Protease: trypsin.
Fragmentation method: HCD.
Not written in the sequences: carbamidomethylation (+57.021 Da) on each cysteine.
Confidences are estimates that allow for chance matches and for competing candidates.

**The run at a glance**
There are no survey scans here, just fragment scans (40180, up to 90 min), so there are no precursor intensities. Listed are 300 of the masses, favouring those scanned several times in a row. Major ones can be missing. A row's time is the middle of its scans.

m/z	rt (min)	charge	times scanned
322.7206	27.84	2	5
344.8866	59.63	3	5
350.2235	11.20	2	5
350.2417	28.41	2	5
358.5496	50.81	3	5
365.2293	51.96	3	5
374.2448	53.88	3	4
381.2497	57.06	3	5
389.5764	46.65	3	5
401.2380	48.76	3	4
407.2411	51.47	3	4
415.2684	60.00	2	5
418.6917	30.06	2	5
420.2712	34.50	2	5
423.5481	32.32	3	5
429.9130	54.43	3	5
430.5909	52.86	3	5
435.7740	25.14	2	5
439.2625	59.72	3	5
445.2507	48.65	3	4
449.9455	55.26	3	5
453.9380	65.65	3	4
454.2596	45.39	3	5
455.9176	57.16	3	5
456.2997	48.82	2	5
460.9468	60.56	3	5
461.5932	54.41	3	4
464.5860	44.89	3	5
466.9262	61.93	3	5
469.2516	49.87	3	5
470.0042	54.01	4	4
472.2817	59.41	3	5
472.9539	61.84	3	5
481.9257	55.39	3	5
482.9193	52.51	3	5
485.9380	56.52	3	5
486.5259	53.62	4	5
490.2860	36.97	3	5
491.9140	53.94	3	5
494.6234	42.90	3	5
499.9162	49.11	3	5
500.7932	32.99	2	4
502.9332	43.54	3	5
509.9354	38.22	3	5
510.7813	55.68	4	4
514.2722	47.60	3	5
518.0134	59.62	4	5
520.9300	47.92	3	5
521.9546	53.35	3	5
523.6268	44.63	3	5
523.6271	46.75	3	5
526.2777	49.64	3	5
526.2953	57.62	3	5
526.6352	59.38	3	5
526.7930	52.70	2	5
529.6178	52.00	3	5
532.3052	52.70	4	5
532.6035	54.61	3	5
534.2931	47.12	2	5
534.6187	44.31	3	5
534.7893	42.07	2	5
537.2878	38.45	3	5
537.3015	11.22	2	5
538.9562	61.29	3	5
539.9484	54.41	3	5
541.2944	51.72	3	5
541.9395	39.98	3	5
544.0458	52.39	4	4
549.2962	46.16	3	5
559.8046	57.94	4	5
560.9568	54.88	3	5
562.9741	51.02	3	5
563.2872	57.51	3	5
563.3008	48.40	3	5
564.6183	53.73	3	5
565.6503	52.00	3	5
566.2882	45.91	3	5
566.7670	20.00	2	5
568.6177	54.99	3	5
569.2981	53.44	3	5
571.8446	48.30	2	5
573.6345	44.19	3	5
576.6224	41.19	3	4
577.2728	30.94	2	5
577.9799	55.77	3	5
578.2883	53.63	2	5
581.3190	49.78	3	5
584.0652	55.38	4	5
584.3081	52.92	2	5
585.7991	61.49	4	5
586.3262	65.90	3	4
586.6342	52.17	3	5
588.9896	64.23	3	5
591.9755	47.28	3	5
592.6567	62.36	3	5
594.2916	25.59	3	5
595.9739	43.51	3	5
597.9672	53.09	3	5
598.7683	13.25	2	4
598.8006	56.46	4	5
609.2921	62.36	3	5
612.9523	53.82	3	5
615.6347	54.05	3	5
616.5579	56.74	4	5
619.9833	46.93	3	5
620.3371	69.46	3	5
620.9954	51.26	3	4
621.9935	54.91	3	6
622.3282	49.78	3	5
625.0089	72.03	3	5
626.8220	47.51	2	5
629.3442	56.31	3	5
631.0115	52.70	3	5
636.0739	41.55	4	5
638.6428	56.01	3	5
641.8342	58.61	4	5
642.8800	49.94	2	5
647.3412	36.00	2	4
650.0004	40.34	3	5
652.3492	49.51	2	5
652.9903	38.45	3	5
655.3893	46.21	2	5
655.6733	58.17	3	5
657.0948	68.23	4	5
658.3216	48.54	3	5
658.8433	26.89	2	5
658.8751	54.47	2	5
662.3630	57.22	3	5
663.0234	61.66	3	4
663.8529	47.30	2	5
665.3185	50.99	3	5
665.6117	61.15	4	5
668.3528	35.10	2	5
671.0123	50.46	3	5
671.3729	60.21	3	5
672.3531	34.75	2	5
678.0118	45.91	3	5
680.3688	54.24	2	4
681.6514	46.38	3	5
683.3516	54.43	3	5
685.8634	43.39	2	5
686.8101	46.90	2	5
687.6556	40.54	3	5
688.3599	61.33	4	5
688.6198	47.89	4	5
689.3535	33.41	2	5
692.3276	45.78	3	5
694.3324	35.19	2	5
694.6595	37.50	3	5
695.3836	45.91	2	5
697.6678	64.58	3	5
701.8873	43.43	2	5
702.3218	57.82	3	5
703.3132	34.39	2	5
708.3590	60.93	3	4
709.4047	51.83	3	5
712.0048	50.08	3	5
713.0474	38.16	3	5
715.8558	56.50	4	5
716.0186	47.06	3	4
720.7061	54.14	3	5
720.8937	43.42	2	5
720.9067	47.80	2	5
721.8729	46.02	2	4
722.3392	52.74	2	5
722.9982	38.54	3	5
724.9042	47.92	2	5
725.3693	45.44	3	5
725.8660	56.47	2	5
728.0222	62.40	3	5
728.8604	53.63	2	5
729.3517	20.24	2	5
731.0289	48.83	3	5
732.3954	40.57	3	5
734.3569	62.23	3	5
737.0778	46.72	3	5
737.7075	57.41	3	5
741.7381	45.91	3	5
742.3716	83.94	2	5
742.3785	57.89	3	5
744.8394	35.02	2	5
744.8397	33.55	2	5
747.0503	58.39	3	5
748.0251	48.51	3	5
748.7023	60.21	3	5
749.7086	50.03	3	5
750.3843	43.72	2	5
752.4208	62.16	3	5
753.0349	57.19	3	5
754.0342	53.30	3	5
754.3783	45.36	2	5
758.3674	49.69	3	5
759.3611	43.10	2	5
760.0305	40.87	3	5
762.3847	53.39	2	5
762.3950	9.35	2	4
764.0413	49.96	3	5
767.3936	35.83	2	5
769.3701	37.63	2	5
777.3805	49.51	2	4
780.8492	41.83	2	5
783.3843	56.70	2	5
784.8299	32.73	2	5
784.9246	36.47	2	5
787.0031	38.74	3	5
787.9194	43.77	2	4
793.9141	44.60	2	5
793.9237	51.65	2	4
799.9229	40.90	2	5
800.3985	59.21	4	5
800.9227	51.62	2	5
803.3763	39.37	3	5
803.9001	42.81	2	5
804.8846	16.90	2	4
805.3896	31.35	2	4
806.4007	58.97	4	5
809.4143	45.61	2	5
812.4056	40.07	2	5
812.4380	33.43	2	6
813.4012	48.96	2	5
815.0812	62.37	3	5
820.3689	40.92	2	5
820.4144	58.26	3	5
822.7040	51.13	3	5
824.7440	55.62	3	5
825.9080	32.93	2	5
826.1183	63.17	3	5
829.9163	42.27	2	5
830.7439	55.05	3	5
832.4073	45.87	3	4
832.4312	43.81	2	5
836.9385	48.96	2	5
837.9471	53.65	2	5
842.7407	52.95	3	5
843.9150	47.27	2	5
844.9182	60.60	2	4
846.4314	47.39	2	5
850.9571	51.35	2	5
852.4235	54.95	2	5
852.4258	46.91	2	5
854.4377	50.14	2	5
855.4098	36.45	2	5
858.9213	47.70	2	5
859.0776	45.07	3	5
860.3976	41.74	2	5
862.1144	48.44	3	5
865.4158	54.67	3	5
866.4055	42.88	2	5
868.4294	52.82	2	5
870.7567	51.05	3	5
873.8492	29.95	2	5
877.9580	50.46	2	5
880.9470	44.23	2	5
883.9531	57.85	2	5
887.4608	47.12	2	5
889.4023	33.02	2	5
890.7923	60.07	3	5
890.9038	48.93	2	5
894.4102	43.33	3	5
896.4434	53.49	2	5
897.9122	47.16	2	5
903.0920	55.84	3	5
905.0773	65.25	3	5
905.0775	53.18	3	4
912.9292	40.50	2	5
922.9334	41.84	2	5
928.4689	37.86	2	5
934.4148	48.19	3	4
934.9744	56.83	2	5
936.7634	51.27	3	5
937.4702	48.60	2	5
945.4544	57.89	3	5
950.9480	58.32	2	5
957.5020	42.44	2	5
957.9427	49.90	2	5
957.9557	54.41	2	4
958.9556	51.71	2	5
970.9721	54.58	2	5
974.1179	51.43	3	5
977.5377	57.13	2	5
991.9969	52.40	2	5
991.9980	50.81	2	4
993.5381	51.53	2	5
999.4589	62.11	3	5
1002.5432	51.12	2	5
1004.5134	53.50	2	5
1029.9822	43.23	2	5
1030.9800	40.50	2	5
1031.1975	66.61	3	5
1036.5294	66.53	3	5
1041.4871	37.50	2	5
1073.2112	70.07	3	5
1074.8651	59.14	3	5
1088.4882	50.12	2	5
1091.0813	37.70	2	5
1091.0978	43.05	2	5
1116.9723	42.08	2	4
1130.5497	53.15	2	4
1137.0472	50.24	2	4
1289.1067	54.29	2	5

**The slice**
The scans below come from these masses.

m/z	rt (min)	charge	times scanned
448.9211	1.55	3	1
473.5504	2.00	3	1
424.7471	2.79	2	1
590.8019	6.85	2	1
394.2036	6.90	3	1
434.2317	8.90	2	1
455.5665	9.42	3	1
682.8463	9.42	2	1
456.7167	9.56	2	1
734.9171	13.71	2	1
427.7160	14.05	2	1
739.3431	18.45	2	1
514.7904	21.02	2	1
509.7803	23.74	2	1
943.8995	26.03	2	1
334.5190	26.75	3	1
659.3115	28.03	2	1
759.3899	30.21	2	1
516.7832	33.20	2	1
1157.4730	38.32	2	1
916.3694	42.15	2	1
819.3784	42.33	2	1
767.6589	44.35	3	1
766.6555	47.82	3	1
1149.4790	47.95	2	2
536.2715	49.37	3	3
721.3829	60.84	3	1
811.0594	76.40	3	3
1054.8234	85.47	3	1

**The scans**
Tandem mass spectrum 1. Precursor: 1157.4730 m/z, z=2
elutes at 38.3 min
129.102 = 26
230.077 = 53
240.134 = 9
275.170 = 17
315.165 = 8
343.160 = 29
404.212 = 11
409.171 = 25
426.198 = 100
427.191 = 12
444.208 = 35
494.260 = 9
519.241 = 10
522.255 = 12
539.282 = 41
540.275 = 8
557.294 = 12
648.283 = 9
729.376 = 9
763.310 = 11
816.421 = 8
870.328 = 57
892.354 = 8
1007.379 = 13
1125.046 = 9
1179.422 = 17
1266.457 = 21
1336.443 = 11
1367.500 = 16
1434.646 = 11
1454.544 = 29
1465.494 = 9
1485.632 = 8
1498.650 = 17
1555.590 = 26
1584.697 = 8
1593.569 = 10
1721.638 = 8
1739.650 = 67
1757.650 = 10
Peak identities:
275.170  y2
404.212  y3
519.241  y4
648.283  y5
763.310  y6
892.354  y7
1007.379  y8
1179.422  y10
1266.457  y11
1367.500  y12
1454.544  y13
1555.590  y14
1757.650  y15
230.077  b2
343.160  b3
444.208  b4
557.294  b5
1739.650  y15-H2O
870.328  y15-H2O^2
426.198  b4-H2O
539.282  b5-H2O
315.165  a3
Call: DNLTLW[+15.9949]TSTSGDDEDEDEKQ 0.90

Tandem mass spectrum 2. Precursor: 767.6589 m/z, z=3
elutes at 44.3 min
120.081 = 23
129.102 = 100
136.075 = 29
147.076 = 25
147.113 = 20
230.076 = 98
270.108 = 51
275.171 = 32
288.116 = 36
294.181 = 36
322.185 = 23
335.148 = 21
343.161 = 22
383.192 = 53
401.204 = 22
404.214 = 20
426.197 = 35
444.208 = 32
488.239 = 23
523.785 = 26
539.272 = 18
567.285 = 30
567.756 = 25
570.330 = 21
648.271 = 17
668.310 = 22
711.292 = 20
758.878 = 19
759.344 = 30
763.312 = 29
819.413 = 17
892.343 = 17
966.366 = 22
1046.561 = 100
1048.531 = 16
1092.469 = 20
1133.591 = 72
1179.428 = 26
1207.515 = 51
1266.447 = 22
Peak identities:
147.076  y1
275.171  y2
404.214  y3
763.312  y6
892.343  y7
1179.428  y10
1266.447  y11
230.076  b2
343.161  b3
444.208  b4
426.197  b4-H2O
Call: DNLTLWTSTSGDDEDEDEKQ isolated at M+3 0.99

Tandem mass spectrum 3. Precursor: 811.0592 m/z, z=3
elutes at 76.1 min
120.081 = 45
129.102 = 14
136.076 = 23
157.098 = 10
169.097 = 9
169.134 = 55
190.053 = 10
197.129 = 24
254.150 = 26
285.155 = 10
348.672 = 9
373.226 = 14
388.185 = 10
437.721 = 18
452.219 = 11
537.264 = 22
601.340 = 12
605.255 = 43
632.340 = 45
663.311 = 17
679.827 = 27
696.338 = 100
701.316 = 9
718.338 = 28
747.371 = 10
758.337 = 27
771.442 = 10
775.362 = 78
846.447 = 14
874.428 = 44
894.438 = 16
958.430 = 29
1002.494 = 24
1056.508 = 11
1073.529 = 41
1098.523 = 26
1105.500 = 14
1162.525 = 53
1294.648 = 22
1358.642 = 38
Peak identities:
452.219  y4
696.338  y6
348.672  y6^2
958.430  y8
1105.500  y9
1162.525  y10
1358.642  y12
679.827  y12^2
605.255  b5
718.338  b6
775.362  b7
874.428  b8
1002.494  b9
1073.529  b10
129.102  y1-H2O
632.340  y6-CH4SO
894.438  y8-CH4SO
1294.648  y12-CH4SO
1098.523  y20-NH3^2
701.316  b6-NH3
758.337  b7-NH3
1056.508  b10-NH3
747.371  a7
157.098  int(GV)
169.097  int(AP)
169.134  int(PV-CO)
197.129  int(PV)
254.150  int(PVG)
285.155  int(GVQ)
663.311  int(PVGFFD)
120.081  Imm-F
Call: AFENE[+14.0157]LGVQAPVGFFDPFGM[+15.9949]TK 0.45; AFE[+14.0157]NELGVQAPVGFFDPFGM[+15.9949]TK 0.45
The peaks do not settle the modification site.

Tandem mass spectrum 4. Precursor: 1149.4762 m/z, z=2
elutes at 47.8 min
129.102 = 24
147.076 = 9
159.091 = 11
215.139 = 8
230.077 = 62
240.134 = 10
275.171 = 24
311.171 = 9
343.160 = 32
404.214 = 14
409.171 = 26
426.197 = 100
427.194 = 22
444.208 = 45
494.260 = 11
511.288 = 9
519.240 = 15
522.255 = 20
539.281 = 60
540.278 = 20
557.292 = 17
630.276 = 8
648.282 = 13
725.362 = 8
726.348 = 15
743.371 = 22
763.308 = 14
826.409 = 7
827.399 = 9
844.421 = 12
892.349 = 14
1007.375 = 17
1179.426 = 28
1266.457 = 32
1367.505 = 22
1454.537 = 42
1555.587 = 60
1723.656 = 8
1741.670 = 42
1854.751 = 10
Relative to scan 1, this peptide measures about 15.99 Da lighter. Recurring here: scan 1's y6, y7, y8, y10, y11, y12, y13 and y14. Moved by the same mass: scan 1's y15 to 1741.670.
Peak identities:
147.076  y1
275.171  y2
404.214  y3
519.240  y4
648.282  y5
763.308  y6
892.349  y7
1007.375  y8
1179.426  y10
1266.457  y11
1367.505  y12
1454.537  y13
1555.587  y14
1741.670  y15
1854.751  y16
230.077  b2
343.160  b3
444.208  b4
557.292  b5
743.371  b6
844.421  b7
630.276  y5-H2O
1723.656  y15-H2O
426.197  b4-H2O
539.281  b5-H2O
725.362  b6-H2O
726.348  b6-NH3
826.409  b7-H2O
827.399  b7-NH3
215.139  int(LT)
159.091  Imm-W
Call: DNLTLWTSTSGDDEDEDEKQ 0.99

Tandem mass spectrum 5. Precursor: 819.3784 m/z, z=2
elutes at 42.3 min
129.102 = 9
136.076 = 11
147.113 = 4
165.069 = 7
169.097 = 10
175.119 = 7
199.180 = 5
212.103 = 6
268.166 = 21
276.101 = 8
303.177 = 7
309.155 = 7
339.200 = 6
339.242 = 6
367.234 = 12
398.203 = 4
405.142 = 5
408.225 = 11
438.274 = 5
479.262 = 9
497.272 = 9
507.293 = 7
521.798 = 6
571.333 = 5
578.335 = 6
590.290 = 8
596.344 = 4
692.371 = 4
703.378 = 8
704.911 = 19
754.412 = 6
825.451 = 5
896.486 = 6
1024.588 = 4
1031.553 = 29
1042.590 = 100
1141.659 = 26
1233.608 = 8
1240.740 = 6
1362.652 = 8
Peak identities:
175.119  y1
692.371  y5
1031.553  y8
1233.608  y10
1362.652  y11
276.101  b2
405.142  b3
212.103  b2-CH4SO
Call: M[+15.9949]QESDPELFEQLR 0.90

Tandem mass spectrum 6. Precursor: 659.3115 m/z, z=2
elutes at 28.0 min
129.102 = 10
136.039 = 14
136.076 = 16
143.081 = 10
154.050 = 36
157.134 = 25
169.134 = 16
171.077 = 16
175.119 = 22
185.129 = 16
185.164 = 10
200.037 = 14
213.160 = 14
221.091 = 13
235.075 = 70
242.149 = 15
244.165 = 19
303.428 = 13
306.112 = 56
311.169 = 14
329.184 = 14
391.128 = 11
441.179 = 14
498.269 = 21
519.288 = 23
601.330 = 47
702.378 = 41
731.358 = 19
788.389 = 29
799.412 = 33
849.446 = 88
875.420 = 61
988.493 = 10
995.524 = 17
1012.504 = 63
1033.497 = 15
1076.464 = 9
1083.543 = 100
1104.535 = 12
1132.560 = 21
Peak identities:
175.119  y1
601.330  y5
702.378  y6
849.446  y7
1012.504  y8
1083.543  y9
235.075  b2
306.112  b3
171.077  b2-CH4SO
136.076  Imm-Y
Call: SM[+15.9949]AYFTPETVR 0.99

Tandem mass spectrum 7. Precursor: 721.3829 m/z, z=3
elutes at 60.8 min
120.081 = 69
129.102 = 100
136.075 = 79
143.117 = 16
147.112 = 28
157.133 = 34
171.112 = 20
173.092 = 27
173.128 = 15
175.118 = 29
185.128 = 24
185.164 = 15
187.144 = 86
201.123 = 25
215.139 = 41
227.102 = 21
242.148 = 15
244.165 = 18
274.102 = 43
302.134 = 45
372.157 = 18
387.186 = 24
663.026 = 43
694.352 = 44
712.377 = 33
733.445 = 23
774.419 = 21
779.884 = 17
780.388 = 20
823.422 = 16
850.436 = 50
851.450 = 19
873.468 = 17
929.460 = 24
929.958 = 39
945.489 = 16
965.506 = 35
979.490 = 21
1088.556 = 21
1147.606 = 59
Peak identities:
175.118  y1
694.352  y6
850.436  y8
1147.606  y11
274.102  b3
387.186  b4
136.075  Imm-Y
Call: SDALVAEVTQPSLGVGYEIGR isolated at M+1 0.45; SDAIVAEVTQPSLGVGYEIGR isolated at M+1 0.45
The sequence fits with Ile and with Leu.

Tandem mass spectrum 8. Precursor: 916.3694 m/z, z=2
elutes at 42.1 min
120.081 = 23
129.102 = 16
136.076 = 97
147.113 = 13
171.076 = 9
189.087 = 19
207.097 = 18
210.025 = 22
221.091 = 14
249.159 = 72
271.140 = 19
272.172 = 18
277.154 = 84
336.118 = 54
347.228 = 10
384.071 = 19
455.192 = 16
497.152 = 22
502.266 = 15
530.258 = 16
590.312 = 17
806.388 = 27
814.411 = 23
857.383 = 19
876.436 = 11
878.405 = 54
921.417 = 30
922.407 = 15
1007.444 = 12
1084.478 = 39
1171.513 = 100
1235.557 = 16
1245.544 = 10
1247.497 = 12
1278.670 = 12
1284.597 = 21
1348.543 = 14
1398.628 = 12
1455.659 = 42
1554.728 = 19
Peak identities:
207.097  y2
1247.497  y11
1348.543  y12
221.091  b2
336.118  b3
189.087  y2-H2O
455.192  int(FGYS)
120.081  Imm-F
136.076  Imm-Y
Call: YGDFTDDDAKEFGYST isolated at M+1 0.90

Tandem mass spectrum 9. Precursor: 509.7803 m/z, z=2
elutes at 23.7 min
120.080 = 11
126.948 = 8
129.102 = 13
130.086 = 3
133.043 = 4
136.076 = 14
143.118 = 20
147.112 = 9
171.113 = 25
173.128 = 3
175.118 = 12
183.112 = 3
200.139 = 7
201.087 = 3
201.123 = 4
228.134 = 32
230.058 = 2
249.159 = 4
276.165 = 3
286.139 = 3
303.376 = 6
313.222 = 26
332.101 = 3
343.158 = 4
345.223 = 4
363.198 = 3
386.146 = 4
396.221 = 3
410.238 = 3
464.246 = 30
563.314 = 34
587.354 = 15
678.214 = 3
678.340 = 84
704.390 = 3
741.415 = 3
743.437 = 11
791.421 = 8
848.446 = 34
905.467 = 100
Peak identities:
175.118  y1
363.198  y3
464.246  y4
563.314  y5
678.340  y6
791.421  y7
848.446  y8
905.467  y9
171.113  b2
228.134  b3
143.118  a2
200.139  a3
173.128  int(VT-CO)
183.112  int(VT-H2O)
201.123  int(VT)
286.139  int(GID)
343.158  int(GGID)
Call: IGGIDVTTSR 0.99
Apparently also in the isolation window: CNGVLEGIR [z=2] - b3 332.101, y3 345.223, y5 587.354, y7 743.437

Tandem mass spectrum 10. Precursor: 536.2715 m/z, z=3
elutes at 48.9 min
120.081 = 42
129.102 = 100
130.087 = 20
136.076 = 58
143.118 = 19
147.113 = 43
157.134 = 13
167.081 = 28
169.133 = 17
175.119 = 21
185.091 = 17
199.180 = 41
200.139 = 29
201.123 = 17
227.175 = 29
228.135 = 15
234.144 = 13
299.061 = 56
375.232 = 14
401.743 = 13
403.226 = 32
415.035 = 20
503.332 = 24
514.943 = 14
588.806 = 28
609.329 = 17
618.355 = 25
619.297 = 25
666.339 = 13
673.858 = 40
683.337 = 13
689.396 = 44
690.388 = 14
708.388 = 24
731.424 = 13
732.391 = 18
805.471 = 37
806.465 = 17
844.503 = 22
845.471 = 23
Peak identities:
175.119  y1
375.232  y3
503.332  y4
618.355  y5
689.396  y6
401.743  y7^2
666.339  y12^2
514.943  precursor-CH4SO^3
Call: KM[+15.9949]EAAEEIADKLSR 0.90

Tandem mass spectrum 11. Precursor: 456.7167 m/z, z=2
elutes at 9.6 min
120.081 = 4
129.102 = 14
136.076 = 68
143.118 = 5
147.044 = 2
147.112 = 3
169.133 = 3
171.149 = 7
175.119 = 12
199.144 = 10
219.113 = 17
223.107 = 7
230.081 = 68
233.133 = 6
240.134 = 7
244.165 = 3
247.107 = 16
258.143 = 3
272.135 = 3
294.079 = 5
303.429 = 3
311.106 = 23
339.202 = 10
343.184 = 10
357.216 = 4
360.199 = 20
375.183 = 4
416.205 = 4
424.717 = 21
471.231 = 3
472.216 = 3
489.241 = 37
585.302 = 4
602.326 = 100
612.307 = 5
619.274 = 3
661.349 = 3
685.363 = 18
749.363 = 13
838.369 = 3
Peak identities:
175.119  y1
360.199  y3
489.241  y4
602.326  y5
749.363  y6
375.183  y6^2
311.106  b2
272.135  y2-NH3
471.231  y4-H2O
472.216  y4-NH3
585.302  y5-NH3
685.363  y6-CH4SO
343.184  y6-CH4SO^2
247.107  b2-CH4SO
424.717  precursor-CH4SO^2
136.076  Imm-Y
Call: YM[+15.9949]IEANR 0.99

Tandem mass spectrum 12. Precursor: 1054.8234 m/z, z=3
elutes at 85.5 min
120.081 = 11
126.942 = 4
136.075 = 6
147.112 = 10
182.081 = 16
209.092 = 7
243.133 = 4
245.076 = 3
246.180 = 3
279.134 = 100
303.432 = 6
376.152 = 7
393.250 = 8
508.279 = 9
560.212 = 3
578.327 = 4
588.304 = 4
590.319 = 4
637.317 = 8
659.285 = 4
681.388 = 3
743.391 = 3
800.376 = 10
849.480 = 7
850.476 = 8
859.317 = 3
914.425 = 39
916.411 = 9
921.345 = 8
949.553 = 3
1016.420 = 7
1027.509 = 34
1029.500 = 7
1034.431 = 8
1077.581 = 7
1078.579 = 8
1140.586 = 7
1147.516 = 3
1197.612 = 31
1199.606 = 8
Peak identities:
147.112  y1
246.180  y2
393.250  y3
508.279  y4
637.317  y5
800.376  y6
914.425  y7
1027.509  y8
1140.586  y9
1197.612  y10
560.212  b5
659.285  b6
921.345  b8
1034.431  b9
1147.516  b10
1016.420  b9-H2O
245.076  int(DE)
376.152  int(DM[+15.9949]L)
120.081  Imm-F
136.075  Imm-Y
Call: LSDEDVDM[+15.9949]LLQGFEDNQGLINYEDFVK 0.99

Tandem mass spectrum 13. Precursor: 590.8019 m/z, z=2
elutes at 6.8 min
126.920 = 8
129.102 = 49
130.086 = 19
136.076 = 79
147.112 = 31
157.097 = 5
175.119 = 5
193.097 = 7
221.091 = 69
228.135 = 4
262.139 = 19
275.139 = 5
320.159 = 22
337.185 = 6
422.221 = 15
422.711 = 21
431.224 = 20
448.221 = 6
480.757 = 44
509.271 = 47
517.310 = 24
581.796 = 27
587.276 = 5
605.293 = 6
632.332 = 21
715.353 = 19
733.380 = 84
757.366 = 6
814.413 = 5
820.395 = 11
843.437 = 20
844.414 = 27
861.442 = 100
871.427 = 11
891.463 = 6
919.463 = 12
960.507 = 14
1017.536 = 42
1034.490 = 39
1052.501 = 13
Peak identities:
147.112  y1
262.139  y2
517.310  y4
632.332  y5
733.380  y6
861.442  y7
431.224  y7^2
960.507  y8
480.757  y8^2
1017.536  y9
509.271  y9^2
221.091  b2
320.159  b3
448.221  b4
820.395  b7
919.463  b8
1034.490  b9
129.102  y1-H2O
130.086  y1-NH3
843.437  y7-H2O
844.414  y7-NH3
422.221  y7-H2O^2
422.711  y7-NH3^2
193.097  a2
891.463  a8
581.796  precursor-H2O^2
157.097  int(GV)
228.135  int(VQ)
136.076  Imm-Y
Call: YGVQTDRVDK 0.99

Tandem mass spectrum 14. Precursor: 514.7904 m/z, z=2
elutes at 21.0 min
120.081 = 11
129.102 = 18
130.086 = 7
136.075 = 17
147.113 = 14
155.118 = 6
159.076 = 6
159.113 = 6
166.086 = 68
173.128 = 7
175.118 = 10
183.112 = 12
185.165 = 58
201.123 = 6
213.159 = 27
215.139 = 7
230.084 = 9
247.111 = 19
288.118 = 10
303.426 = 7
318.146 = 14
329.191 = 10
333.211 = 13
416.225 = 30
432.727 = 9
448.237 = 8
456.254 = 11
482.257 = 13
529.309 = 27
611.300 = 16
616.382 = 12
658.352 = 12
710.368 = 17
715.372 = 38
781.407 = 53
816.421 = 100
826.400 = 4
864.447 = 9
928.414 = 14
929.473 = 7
Peak identities:
175.118  y1
329.191  y3
416.225  y4
529.309  y5
658.352  y6
715.372  y7
816.421  y8
213.159  b2
456.254  y9-H2O^2
482.257  b5-H2O
185.165  a2
159.076  int(TG)
173.128  int(IS-CO)
183.112  int(IS-H2O)
201.123  int(IS)
215.139  int(LT)
288.118  int(TGE)
Call: VLTGEISPGR 0.99
Apparently also in the isolation window: VM[+15.9949]AVYDSVK [z=2] - y1 147.113, b2 247.111, b3 318.146, y3 333.211, y4 448.237, y5 611.300, y6 710.368, y7 781.407

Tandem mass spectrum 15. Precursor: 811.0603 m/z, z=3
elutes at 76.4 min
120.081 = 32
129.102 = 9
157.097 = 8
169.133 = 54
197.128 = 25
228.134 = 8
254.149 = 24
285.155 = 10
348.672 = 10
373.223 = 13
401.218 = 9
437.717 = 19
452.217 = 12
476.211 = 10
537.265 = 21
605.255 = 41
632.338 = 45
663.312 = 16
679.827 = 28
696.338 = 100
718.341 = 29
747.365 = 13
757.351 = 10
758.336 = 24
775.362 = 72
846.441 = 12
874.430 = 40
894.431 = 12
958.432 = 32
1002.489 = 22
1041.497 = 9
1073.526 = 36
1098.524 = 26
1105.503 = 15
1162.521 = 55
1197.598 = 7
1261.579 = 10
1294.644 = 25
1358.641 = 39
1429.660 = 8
Peak identities:
452.217  y4
696.338  y6
348.672  y6^2
958.432  y8
1105.503  y9
1162.521  y10
1261.579  y11
1358.641  y12
679.827  y12^2
476.211  b4
605.255  b5
718.341  b6
775.362  b7
874.430  b8
1002.489  b9
1073.526  b10
129.102  y1-H2O
632.338  y6-CH4SO
894.431  y8-CH4SO
1041.497  y9-CH4SO
1197.598  y11-CH4SO
1294.644  y12-CH4SO
1098.524  y20-NH3^2
757.351  b7-H2O
758.336  b7-NH3
747.365  a7
157.097  int(GV)
169.133  int(PV-CO)
197.128  int(PV)
228.134  int(VQ)
254.149  int(PVG)
285.155  int(GVQ)
401.218  int(PVGF)
663.312  int(PVGFFD)
120.081  Imm-F
Call: AFE[+14.0157]NELGVQAPVGFFDPFGM[+15.9949]TK 0.75; AFENE[+14.0157]LGVQAPVGFFDPFGM[+15.9949]TK 0.10
The peaks do not settle the modification site.

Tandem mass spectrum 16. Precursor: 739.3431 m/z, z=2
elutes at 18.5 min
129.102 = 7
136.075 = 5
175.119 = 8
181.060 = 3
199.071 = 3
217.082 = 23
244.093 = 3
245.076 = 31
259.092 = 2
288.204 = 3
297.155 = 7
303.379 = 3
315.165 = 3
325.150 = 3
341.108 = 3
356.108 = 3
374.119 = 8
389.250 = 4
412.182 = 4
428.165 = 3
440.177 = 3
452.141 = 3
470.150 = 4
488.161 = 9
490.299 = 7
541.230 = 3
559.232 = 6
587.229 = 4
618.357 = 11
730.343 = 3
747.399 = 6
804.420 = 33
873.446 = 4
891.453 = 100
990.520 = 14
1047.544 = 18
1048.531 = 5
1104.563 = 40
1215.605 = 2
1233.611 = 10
Peak identities:
175.119  y1
288.204  y2
389.250  y3
490.299  y4
618.357  y5
747.399  y6
804.420  y7
891.453  y8
990.520  y9
1047.544  y10
1104.563  y11
1233.611  y12
245.076  b2
374.119  b3
488.161  b5
587.229  b6
873.446  y8-H2O
1215.605  y12-H2O
356.108  b3-H2O
470.150  b5-H2O
217.082  a2
559.232  a6
730.343  precursor-H2O^2
244.093  int(EGG)
259.092  int(EE)
Call: DEEGGVSGEQTTLR 0.99

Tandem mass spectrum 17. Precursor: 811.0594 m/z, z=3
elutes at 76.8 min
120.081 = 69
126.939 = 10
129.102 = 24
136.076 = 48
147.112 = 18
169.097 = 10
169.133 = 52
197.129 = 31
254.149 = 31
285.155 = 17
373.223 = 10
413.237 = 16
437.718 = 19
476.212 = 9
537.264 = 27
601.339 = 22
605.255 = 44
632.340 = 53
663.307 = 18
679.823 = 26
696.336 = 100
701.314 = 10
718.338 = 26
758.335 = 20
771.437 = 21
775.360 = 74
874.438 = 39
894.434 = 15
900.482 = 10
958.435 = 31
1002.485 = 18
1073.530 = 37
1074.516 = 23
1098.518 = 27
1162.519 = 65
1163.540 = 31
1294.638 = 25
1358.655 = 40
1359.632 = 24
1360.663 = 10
Peak identities:
147.112  y1
696.336  y6
958.435  y8
1162.519  y10
679.823  y12^2
476.212  b4
605.255  b5
718.338  b6
775.360  b7
1002.485  b9
1073.530  b10
129.102  y1-H2O
632.340  y6-CH4SO
894.434  y8-CH4SO
1294.638  y12-CH4SO
1098.518  y20-NH3^2
701.314  b6-NH3
758.335  b7-NH3
169.097  int(AP)
169.133  int(PV-CO)
197.129  int(PV)
254.149  int(PVG)
285.155  int(GVQ)
663.307  int(PVGFFD)
120.081  Imm-F
Call: AFE[+14.0157]NELGVQAPVGFFDPFGM[+15.9949]TK 0.75; AFENE[+14.0157]LGVQAPVGFFDPFGM[+15.9949]TK 0.05
The peaks do not settle the modification site.

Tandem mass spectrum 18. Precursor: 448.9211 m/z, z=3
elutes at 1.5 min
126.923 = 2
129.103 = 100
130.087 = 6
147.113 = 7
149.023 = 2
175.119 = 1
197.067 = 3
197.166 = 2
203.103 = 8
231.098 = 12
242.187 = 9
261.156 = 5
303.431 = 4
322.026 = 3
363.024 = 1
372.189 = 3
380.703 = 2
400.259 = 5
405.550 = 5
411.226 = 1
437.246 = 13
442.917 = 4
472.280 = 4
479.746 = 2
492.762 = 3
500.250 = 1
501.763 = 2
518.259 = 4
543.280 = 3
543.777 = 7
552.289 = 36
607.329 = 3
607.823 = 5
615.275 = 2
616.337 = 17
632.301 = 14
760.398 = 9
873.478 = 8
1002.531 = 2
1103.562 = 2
Peak identities:
147.113  y1
261.156  y2
518.259  y4
632.301  y5
760.398  y6
380.703  y6^2
873.478  y7
437.246  y7^2
1002.531  y8
501.763  y8^2
1103.562  y9
552.289  y9^2
616.337  y10^2
411.226  y10^3
242.187  b2
472.280  b4
129.103  y1-H2O
130.087  y1-NH3
372.189  y3-NH3
500.250  y4-H2O
615.275  y5-NH3
492.762  y8-H2O^2
543.280  y9-H2O^2
543.777  y9-NH3^2
607.329  y10-H2O^2
607.823  y10-NH3^2
442.917  precursor-H2O^3
203.103  int(TE-CO)
231.098  int(TE)
Call: LKTELKNEQNK 0.99

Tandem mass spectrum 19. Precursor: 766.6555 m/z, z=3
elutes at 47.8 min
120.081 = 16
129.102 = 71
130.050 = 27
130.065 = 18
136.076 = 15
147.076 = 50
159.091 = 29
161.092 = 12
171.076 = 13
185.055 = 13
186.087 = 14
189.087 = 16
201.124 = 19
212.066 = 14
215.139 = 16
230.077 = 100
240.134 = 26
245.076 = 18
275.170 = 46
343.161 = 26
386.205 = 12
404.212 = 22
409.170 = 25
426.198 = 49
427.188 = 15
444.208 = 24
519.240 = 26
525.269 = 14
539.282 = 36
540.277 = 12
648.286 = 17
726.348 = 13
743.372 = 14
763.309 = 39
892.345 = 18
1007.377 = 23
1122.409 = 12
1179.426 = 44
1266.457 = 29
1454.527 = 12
Same neutral mass as scan 4, in a different charge state and at about the same time. The peaks in common include scan 4's y4, y5, y6, y7, y8, y10, y11 and y13.
Peak identities:
147.076  y1
275.170  y2
404.212  y3
519.240  y4
648.286  y5
763.309  y6
892.345  y7
1007.377  y8
1122.409  y9
1179.426  y10
1266.457  y11
1454.527  y13
230.077  b2
343.161  b3
444.208  b4
743.372  b6
130.050  y1-NH3
386.205  y3-H2O
212.066  b2-H2O
426.198  b4-H2O
539.282  b5-H2O
726.348  b6-NH3
161.092  int(TS-CO)
171.076  int(TS-H2O)
189.087  int(TS)
215.139  int(LT)
245.076  int(DE)
159.091  Imm-W
Call: DNLTLWTSTSGDDEDEDEKQ 0.99

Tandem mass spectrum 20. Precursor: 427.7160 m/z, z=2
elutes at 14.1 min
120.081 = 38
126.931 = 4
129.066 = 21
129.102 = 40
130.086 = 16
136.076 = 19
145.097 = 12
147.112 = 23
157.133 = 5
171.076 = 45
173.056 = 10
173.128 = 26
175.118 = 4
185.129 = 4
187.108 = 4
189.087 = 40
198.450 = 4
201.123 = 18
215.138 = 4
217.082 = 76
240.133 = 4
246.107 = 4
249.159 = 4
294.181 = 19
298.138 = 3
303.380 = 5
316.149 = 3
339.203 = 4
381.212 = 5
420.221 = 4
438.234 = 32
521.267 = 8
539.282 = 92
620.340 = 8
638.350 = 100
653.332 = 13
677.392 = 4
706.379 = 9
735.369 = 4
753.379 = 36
Peak identities:
147.112  y1
294.181  y2
381.212  y3
438.234  y4
539.282  y5
638.350  y6
753.379  y7
217.082  b2
316.149  b3
129.102  y1-H2O
130.086  y1-NH3
420.221  y4-H2O
521.267  y5-H2O
620.340  y6-H2O
735.369  y7-H2O
298.138  b3-H2O
189.087  a2
173.128  int(VT-CO)
201.123  int(VT)
246.107  int(TGS)
120.081  Imm-F
Call: TDVTGSFK 0.99

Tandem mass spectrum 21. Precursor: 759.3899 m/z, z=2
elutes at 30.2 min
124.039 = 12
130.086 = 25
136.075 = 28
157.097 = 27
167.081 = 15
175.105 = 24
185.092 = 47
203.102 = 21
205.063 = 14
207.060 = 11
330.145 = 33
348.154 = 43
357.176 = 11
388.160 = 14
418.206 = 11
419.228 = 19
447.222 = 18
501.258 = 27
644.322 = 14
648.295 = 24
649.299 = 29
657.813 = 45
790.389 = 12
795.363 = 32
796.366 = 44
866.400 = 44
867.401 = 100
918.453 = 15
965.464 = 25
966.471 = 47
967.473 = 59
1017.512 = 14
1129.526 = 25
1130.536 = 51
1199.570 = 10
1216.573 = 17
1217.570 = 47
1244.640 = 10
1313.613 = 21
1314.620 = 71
Peak identities:
790.389  y8
918.453  y9
1017.512  y10
1244.640  y12
388.160  b3
501.258  b4
130.086  y1-NH3
Call: ICNLVQSGIEEGAK 0.90

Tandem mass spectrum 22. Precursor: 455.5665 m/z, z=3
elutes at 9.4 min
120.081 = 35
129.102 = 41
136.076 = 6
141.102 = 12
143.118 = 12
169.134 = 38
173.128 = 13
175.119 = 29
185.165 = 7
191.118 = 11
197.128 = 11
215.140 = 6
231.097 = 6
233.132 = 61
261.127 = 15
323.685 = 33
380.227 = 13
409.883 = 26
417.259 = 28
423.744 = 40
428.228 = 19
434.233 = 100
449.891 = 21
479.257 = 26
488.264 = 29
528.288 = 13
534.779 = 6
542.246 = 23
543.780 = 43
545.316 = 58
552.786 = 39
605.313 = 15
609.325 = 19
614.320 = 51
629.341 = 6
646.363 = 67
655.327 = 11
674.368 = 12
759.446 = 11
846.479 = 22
Peak identities:
175.119  y1
417.259  y3
545.316  y4
646.363  y5
323.685  y5^2
759.446  y6
380.227  y6^2
846.479  y7
423.744  y7^2
488.264  y8^2
552.786  y9^2
609.325  y10^2
261.127  b2
528.288  y4-NH3
629.341  y5-NH3
479.257  y8-H2O^2
543.780  y9-H2O^2
197.128  b2-CH4SO
542.246  b5-CH4SO
655.327  b6-CH4SO
233.132  a2
434.233  precursor-CH4SO^3
449.891  precursor-NH3^3
215.140  int(LT)
Call: M[+15.9949]LEESLTQNKR 0.99

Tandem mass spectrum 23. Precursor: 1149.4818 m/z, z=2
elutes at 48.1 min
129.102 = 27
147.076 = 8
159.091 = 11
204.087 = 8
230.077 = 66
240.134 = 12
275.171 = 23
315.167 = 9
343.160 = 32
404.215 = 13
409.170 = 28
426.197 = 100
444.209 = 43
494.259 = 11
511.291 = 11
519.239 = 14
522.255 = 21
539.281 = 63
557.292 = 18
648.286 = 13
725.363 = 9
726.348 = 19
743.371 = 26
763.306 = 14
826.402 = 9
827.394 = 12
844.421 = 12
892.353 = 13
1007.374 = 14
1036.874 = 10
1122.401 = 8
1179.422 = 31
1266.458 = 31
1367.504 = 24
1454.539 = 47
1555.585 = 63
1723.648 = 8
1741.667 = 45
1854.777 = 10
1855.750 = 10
The same neutral mass as scan 19, in a different charge state and at about the same time. Recurring here: scan 19's y5, y6, y7, y8, y9, y10, y11 and y13.
Peak identities:
147.076  y1
275.171  y2
404.215  y3
519.239  y4
648.286  y5
763.306  y6
892.353  y7
1007.374  y8
1122.401  y9
1179.422  y10
1266.458  y11
1367.504  y12
1454.539  y13
1555.585  y14
1741.667  y15
230.077  b2
343.160  b3
444.209  b4
557.292  b5
743.371  b6
844.421  b7
1723.648  y15-H2O
426.197  b4-H2O
539.281  b5-H2O
725.363  b6-H2O
726.348  b6-NH3
826.402  b7-H2O
827.394  b7-NH3
315.167  a3
159.091  Imm-W
Call: DNLTLWTSTSGDDEDEDEKQ 0.99

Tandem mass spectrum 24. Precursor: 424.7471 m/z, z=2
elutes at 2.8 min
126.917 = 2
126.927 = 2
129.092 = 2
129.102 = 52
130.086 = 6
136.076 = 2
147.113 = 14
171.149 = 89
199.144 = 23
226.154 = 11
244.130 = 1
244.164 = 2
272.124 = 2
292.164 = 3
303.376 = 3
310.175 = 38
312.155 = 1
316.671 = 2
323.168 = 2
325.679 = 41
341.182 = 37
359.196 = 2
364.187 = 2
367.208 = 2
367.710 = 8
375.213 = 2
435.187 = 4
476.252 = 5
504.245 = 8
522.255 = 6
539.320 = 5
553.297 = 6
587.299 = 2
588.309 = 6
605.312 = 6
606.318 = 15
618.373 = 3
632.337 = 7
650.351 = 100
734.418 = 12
Peak identities:
147.113  y1
310.175  y2
553.297  y4
650.351  y5
325.679  y5^2
375.213  y6^2
199.144  b2
539.320  b5
129.102  y1-H2O
130.086  y1-NH3
292.164  y2-H2O
632.337  y5-H2O
316.671  y5-H2O^2
171.149  a2
226.154  int(PK)
244.130  int(KD)
341.182  int(PKD)
504.245  int(PKDY)
136.076  Imm-Y
Call: VVPKDYK 0.85

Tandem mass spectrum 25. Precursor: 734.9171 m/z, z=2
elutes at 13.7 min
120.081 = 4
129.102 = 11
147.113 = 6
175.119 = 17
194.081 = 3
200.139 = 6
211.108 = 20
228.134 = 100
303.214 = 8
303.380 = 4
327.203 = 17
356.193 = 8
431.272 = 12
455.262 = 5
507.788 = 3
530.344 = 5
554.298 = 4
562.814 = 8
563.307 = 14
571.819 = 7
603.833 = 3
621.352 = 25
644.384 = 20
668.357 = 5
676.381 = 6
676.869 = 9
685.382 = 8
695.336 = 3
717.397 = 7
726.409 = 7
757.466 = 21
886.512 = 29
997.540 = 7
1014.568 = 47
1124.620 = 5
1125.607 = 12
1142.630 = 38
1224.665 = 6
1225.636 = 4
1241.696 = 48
Peak identities:
175.119  y1
303.214  y2
431.272  y3
530.344  y4
644.384  y5
757.466  y6
886.512  y7
1014.568  y8
507.788  y8^2
1142.630  y9
571.819  y9^2
1241.696  y10
621.352  y10^2
685.382  y11^2
228.134  b2
327.203  b3
455.262  b4
997.540  y8-NH3
1124.620  y9-H2O
1125.607  y9-NH3
562.814  y9-H2O^2
563.307  y9-NH3^2
1224.665  y10-NH3
676.381  y11-H2O^2
676.869  y11-NH3^2
211.108  b2-NH3
695.336  b6-NH3
200.139  a2
726.409  precursor-NH3^2
356.193  int(QVQ)
Call: VQVQQEINVQKR 0.99

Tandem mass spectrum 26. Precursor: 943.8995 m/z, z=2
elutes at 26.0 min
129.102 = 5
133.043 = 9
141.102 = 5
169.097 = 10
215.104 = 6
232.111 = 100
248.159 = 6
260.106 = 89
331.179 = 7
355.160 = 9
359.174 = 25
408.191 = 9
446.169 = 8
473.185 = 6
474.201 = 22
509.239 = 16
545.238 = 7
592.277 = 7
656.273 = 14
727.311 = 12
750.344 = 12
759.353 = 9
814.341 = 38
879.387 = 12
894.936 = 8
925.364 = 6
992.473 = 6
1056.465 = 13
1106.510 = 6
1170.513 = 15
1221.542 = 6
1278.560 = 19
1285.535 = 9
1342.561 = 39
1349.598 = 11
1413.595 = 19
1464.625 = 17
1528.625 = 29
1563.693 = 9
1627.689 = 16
Peak identities:
248.159  y2
408.191  y3
509.239  y4
656.273  y5
727.311  y6
814.341  y7
1056.465  y9
1170.513  y10
1285.535  y11
1342.561  y12
1413.595  y13
1528.625  y14
1627.689  y15
260.106  b2
359.174  b3
474.201  b4
545.238  b5
129.102  y1-H2O
592.277  y5-CH4SO
750.344  y7-CH4SO
879.387  y8-CH4SO
992.473  y9-CH4SO
1106.510  y10-CH4SO
1221.542  y11-CH4SO
1278.560  y12-CH4SO
1349.598  y13-CH4SO
1464.625  y14-CH4SO
1563.693  y15-CH4SO
133.043  a1
232.111  a2
331.179  a3
215.104  int(VD)
Call: CVVDAGDNLESAM[+15.9949]TCTK 0.99

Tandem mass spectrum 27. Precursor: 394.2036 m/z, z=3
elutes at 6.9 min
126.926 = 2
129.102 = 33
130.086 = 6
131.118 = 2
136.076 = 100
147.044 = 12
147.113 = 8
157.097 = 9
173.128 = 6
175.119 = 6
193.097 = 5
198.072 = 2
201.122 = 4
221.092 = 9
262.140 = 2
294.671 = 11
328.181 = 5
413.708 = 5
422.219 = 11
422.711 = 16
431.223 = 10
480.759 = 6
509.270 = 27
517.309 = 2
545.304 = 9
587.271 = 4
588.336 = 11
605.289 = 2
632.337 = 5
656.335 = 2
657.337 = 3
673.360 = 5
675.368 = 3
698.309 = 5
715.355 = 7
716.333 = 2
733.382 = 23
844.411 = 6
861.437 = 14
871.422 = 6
Same neutral mass as scan 13, in a different charge state and at about the same time. The peaks in common include that scan's y2, y4, y5, y6, y7, y7^2, y8^2 and y9^2.
Peak identities:
147.113  y1
262.140  y2
517.309  y4
632.337  y5
733.382  y6
861.437  y7
431.223  y7^2
480.759  y8^2
509.270  y9^2
221.092  b2
129.102  y1-H2O
130.086  y1-NH3
844.411  y7-NH3
422.219  y7-H2O^2
422.711  y7-NH3^2
193.097  a2
157.097  int(GV)
136.076  Imm-Y
Call: YGVQTDRVDK 0.99

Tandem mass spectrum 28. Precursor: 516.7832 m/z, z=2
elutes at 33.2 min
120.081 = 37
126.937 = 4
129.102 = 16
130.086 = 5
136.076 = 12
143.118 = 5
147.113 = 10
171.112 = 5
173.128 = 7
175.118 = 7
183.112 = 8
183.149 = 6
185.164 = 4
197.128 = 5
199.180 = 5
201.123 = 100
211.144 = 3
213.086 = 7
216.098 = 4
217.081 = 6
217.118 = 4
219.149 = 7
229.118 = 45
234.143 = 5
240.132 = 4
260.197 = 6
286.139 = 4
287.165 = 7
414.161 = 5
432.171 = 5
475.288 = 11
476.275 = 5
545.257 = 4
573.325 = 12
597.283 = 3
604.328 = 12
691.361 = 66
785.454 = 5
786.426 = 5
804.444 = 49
Peak identities:
147.113  y1
260.197  y2
475.288  y4
604.328  y5
691.361  y6
804.444  y7
229.118  b2
129.102  y1-H2O
130.086  y1-NH3
786.426  y7-H2O
201.123  a2
216.098  int(SQ)
217.081  int(SE)
432.171  int(SESQ)
Call: DLLSESQIK 0.99

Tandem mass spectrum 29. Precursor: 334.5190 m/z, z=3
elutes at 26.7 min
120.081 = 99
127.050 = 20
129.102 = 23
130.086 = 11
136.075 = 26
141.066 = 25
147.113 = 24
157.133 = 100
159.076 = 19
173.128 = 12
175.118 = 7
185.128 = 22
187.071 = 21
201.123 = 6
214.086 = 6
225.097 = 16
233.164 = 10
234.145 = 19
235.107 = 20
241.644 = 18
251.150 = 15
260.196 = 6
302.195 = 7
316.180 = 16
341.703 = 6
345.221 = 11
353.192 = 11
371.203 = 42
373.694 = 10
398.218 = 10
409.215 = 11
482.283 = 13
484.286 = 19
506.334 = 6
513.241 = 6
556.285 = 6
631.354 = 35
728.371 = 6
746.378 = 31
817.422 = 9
Peak identities:
147.113  y1
234.145  y2
371.203  y3
484.286  y4
316.180  y5^2
746.378  y6
373.694  y6^2
817.422  y7
409.215  y7^2
185.128  b2
631.354  b6
129.102  y1-H2O
130.086  y1-NH3
353.192  y3-H2O
728.371  y6-H2O
157.133  a2
159.076  int(AD-CO)
187.071  int(AD)
225.097  int(HS)
251.150  int(IH)
398.218  int(FIH)
513.241  int(DFIH)
120.081  Imm-F
Call: ALADFIHSK 0.99

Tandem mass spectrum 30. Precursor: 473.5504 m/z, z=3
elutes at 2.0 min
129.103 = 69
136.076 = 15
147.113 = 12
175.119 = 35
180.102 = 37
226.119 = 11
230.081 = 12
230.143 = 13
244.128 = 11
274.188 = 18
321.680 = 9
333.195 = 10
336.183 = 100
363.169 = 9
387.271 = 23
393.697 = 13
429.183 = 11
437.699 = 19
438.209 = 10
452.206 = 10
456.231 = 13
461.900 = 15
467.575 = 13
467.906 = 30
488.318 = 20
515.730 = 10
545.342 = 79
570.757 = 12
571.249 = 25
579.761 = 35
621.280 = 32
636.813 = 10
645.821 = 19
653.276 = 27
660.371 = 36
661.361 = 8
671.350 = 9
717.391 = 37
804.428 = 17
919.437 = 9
Peak identities:
175.119  y1
230.143  y3^2
671.350  y5
336.183  y5^2
393.697  y6^2
515.730  y8^2
579.761  y9^2
653.276  y10^2
570.757  y9-H2O^2
571.249  y9-NH3^2
621.280  y10-CH4SO^2
Call: IM[+15.9949]QEDDPDRQR 0.99

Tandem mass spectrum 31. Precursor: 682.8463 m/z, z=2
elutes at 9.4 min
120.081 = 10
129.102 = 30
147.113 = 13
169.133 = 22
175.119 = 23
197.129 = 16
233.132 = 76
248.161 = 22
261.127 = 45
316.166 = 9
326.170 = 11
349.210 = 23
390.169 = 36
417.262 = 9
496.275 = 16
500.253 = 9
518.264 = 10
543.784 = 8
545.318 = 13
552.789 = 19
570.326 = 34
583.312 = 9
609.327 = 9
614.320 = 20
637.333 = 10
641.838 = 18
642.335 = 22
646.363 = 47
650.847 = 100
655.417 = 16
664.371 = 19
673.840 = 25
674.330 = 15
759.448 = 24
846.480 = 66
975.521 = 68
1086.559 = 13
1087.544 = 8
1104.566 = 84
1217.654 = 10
Same neutral mass as scan 22, in a different charge state and at about the same time. The peaks in common include that scan's y1, y3, y4, y5, y6, y7, y9^2 and y10^2.
Peak identities:
175.119  y1
417.262  y3
545.318  y4
646.363  y5
759.448  y6
846.480  y7
975.521  y8
1104.566  y9
552.789  y9^2
1217.654  y10
609.327  y10^2
261.127  b2
390.169  b3
1086.559  y9-H2O
1087.544  y9-NH3
543.784  y9-H2O^2
197.129  b2-CH4SO
326.170  b3-CH4SO
233.132  a2
650.847  precursor-CH4SO^2
673.840  precursor-H2O^2
674.330  precursor-NH3^2
Call: M[+15.9949]LEESLTQNKR 0.99

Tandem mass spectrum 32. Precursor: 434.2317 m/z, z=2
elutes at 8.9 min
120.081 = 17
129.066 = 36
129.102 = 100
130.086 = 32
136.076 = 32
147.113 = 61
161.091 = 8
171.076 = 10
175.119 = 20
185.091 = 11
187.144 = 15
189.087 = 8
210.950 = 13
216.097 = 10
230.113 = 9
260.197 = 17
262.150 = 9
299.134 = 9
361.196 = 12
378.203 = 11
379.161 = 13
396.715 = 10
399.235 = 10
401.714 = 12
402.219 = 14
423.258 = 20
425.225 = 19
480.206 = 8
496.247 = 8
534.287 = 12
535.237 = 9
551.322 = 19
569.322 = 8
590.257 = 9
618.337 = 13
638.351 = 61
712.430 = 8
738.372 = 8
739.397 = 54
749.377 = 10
Peak identities:
147.113  y1
260.197  y2
423.258  y3
551.322  y4
638.351  y5
739.397  y6
129.066  b2
230.113  b3
129.102  y1-H2O
130.086  y1-NH3
534.287  y4-NH3
361.196  y6-H2O^2
396.715  y7-H2O^2
299.134  b4-H2O
590.257  b6-H2O
425.225  precursor-H2O^2
161.091  int(TS-CO)
171.076  int(TS-H2O)
189.087  int(TS)
216.097  int(SQ)
379.161  int(SQY)
480.206  int(TSQY)
136.076  Imm-Y
Call: GATSQYLK 0.99

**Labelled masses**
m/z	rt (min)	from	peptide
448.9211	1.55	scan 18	LKTELKNEQNK
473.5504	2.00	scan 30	IM[+15.9949]QEDDPDRQR
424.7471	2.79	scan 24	VVPKDYK
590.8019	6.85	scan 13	YGVQTDRVDK
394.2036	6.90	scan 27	YGVQTDRVDK
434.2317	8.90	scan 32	GATSQYLK
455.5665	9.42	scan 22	M[+15.9949]LEESLTQNKR
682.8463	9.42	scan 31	M[+15.9949]LEESLTQNKR
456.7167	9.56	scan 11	YM[+15.9949]IEANR
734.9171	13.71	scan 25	VQVQQEINVQKR
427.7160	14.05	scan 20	TDVTGSFK
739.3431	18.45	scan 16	DEEGGVSGEQTTLR
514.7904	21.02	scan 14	VLTGEISPGR
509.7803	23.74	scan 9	IGGIDVTTSR
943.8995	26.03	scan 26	CVVDAGDNLESAM[+15.9949]TCTK
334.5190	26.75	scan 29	ALADFIHSK
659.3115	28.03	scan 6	SM[+15.9949]AYFTPETVR
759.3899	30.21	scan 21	ICNLVQSGIEEGAK
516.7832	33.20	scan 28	DLLSESQIK
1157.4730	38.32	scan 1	DNLTLW[+15.9949]TSTSGDDEDEDEKQ
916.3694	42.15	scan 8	YGDFTDDDAKEFGYST isolated at M+1
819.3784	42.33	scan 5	M[+15.9949]QESDPELFEQLR
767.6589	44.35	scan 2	DNLTLWTSTSGDDEDEDEKQ isolated at M+3
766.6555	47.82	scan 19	DNLTLWTSTSGDDEDEDEKQ
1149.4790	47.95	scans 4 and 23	DNLTLWTSTSGDDEDEDEKQ
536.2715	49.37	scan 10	KM[+15.9949]EAAEEIADKLSR
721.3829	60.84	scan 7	SDALVAEVTQPSLGVGYEIGR isolated at M+1 (I or L uncertain)
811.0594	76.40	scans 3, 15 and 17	AFE[+14.0157]NELGVQAPVGFFDPFGM[+15.9949]TK (site uncertain)
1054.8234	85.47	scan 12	LSDEDVDM[+15.9949]LLQGFEDNQGLINYEDFVK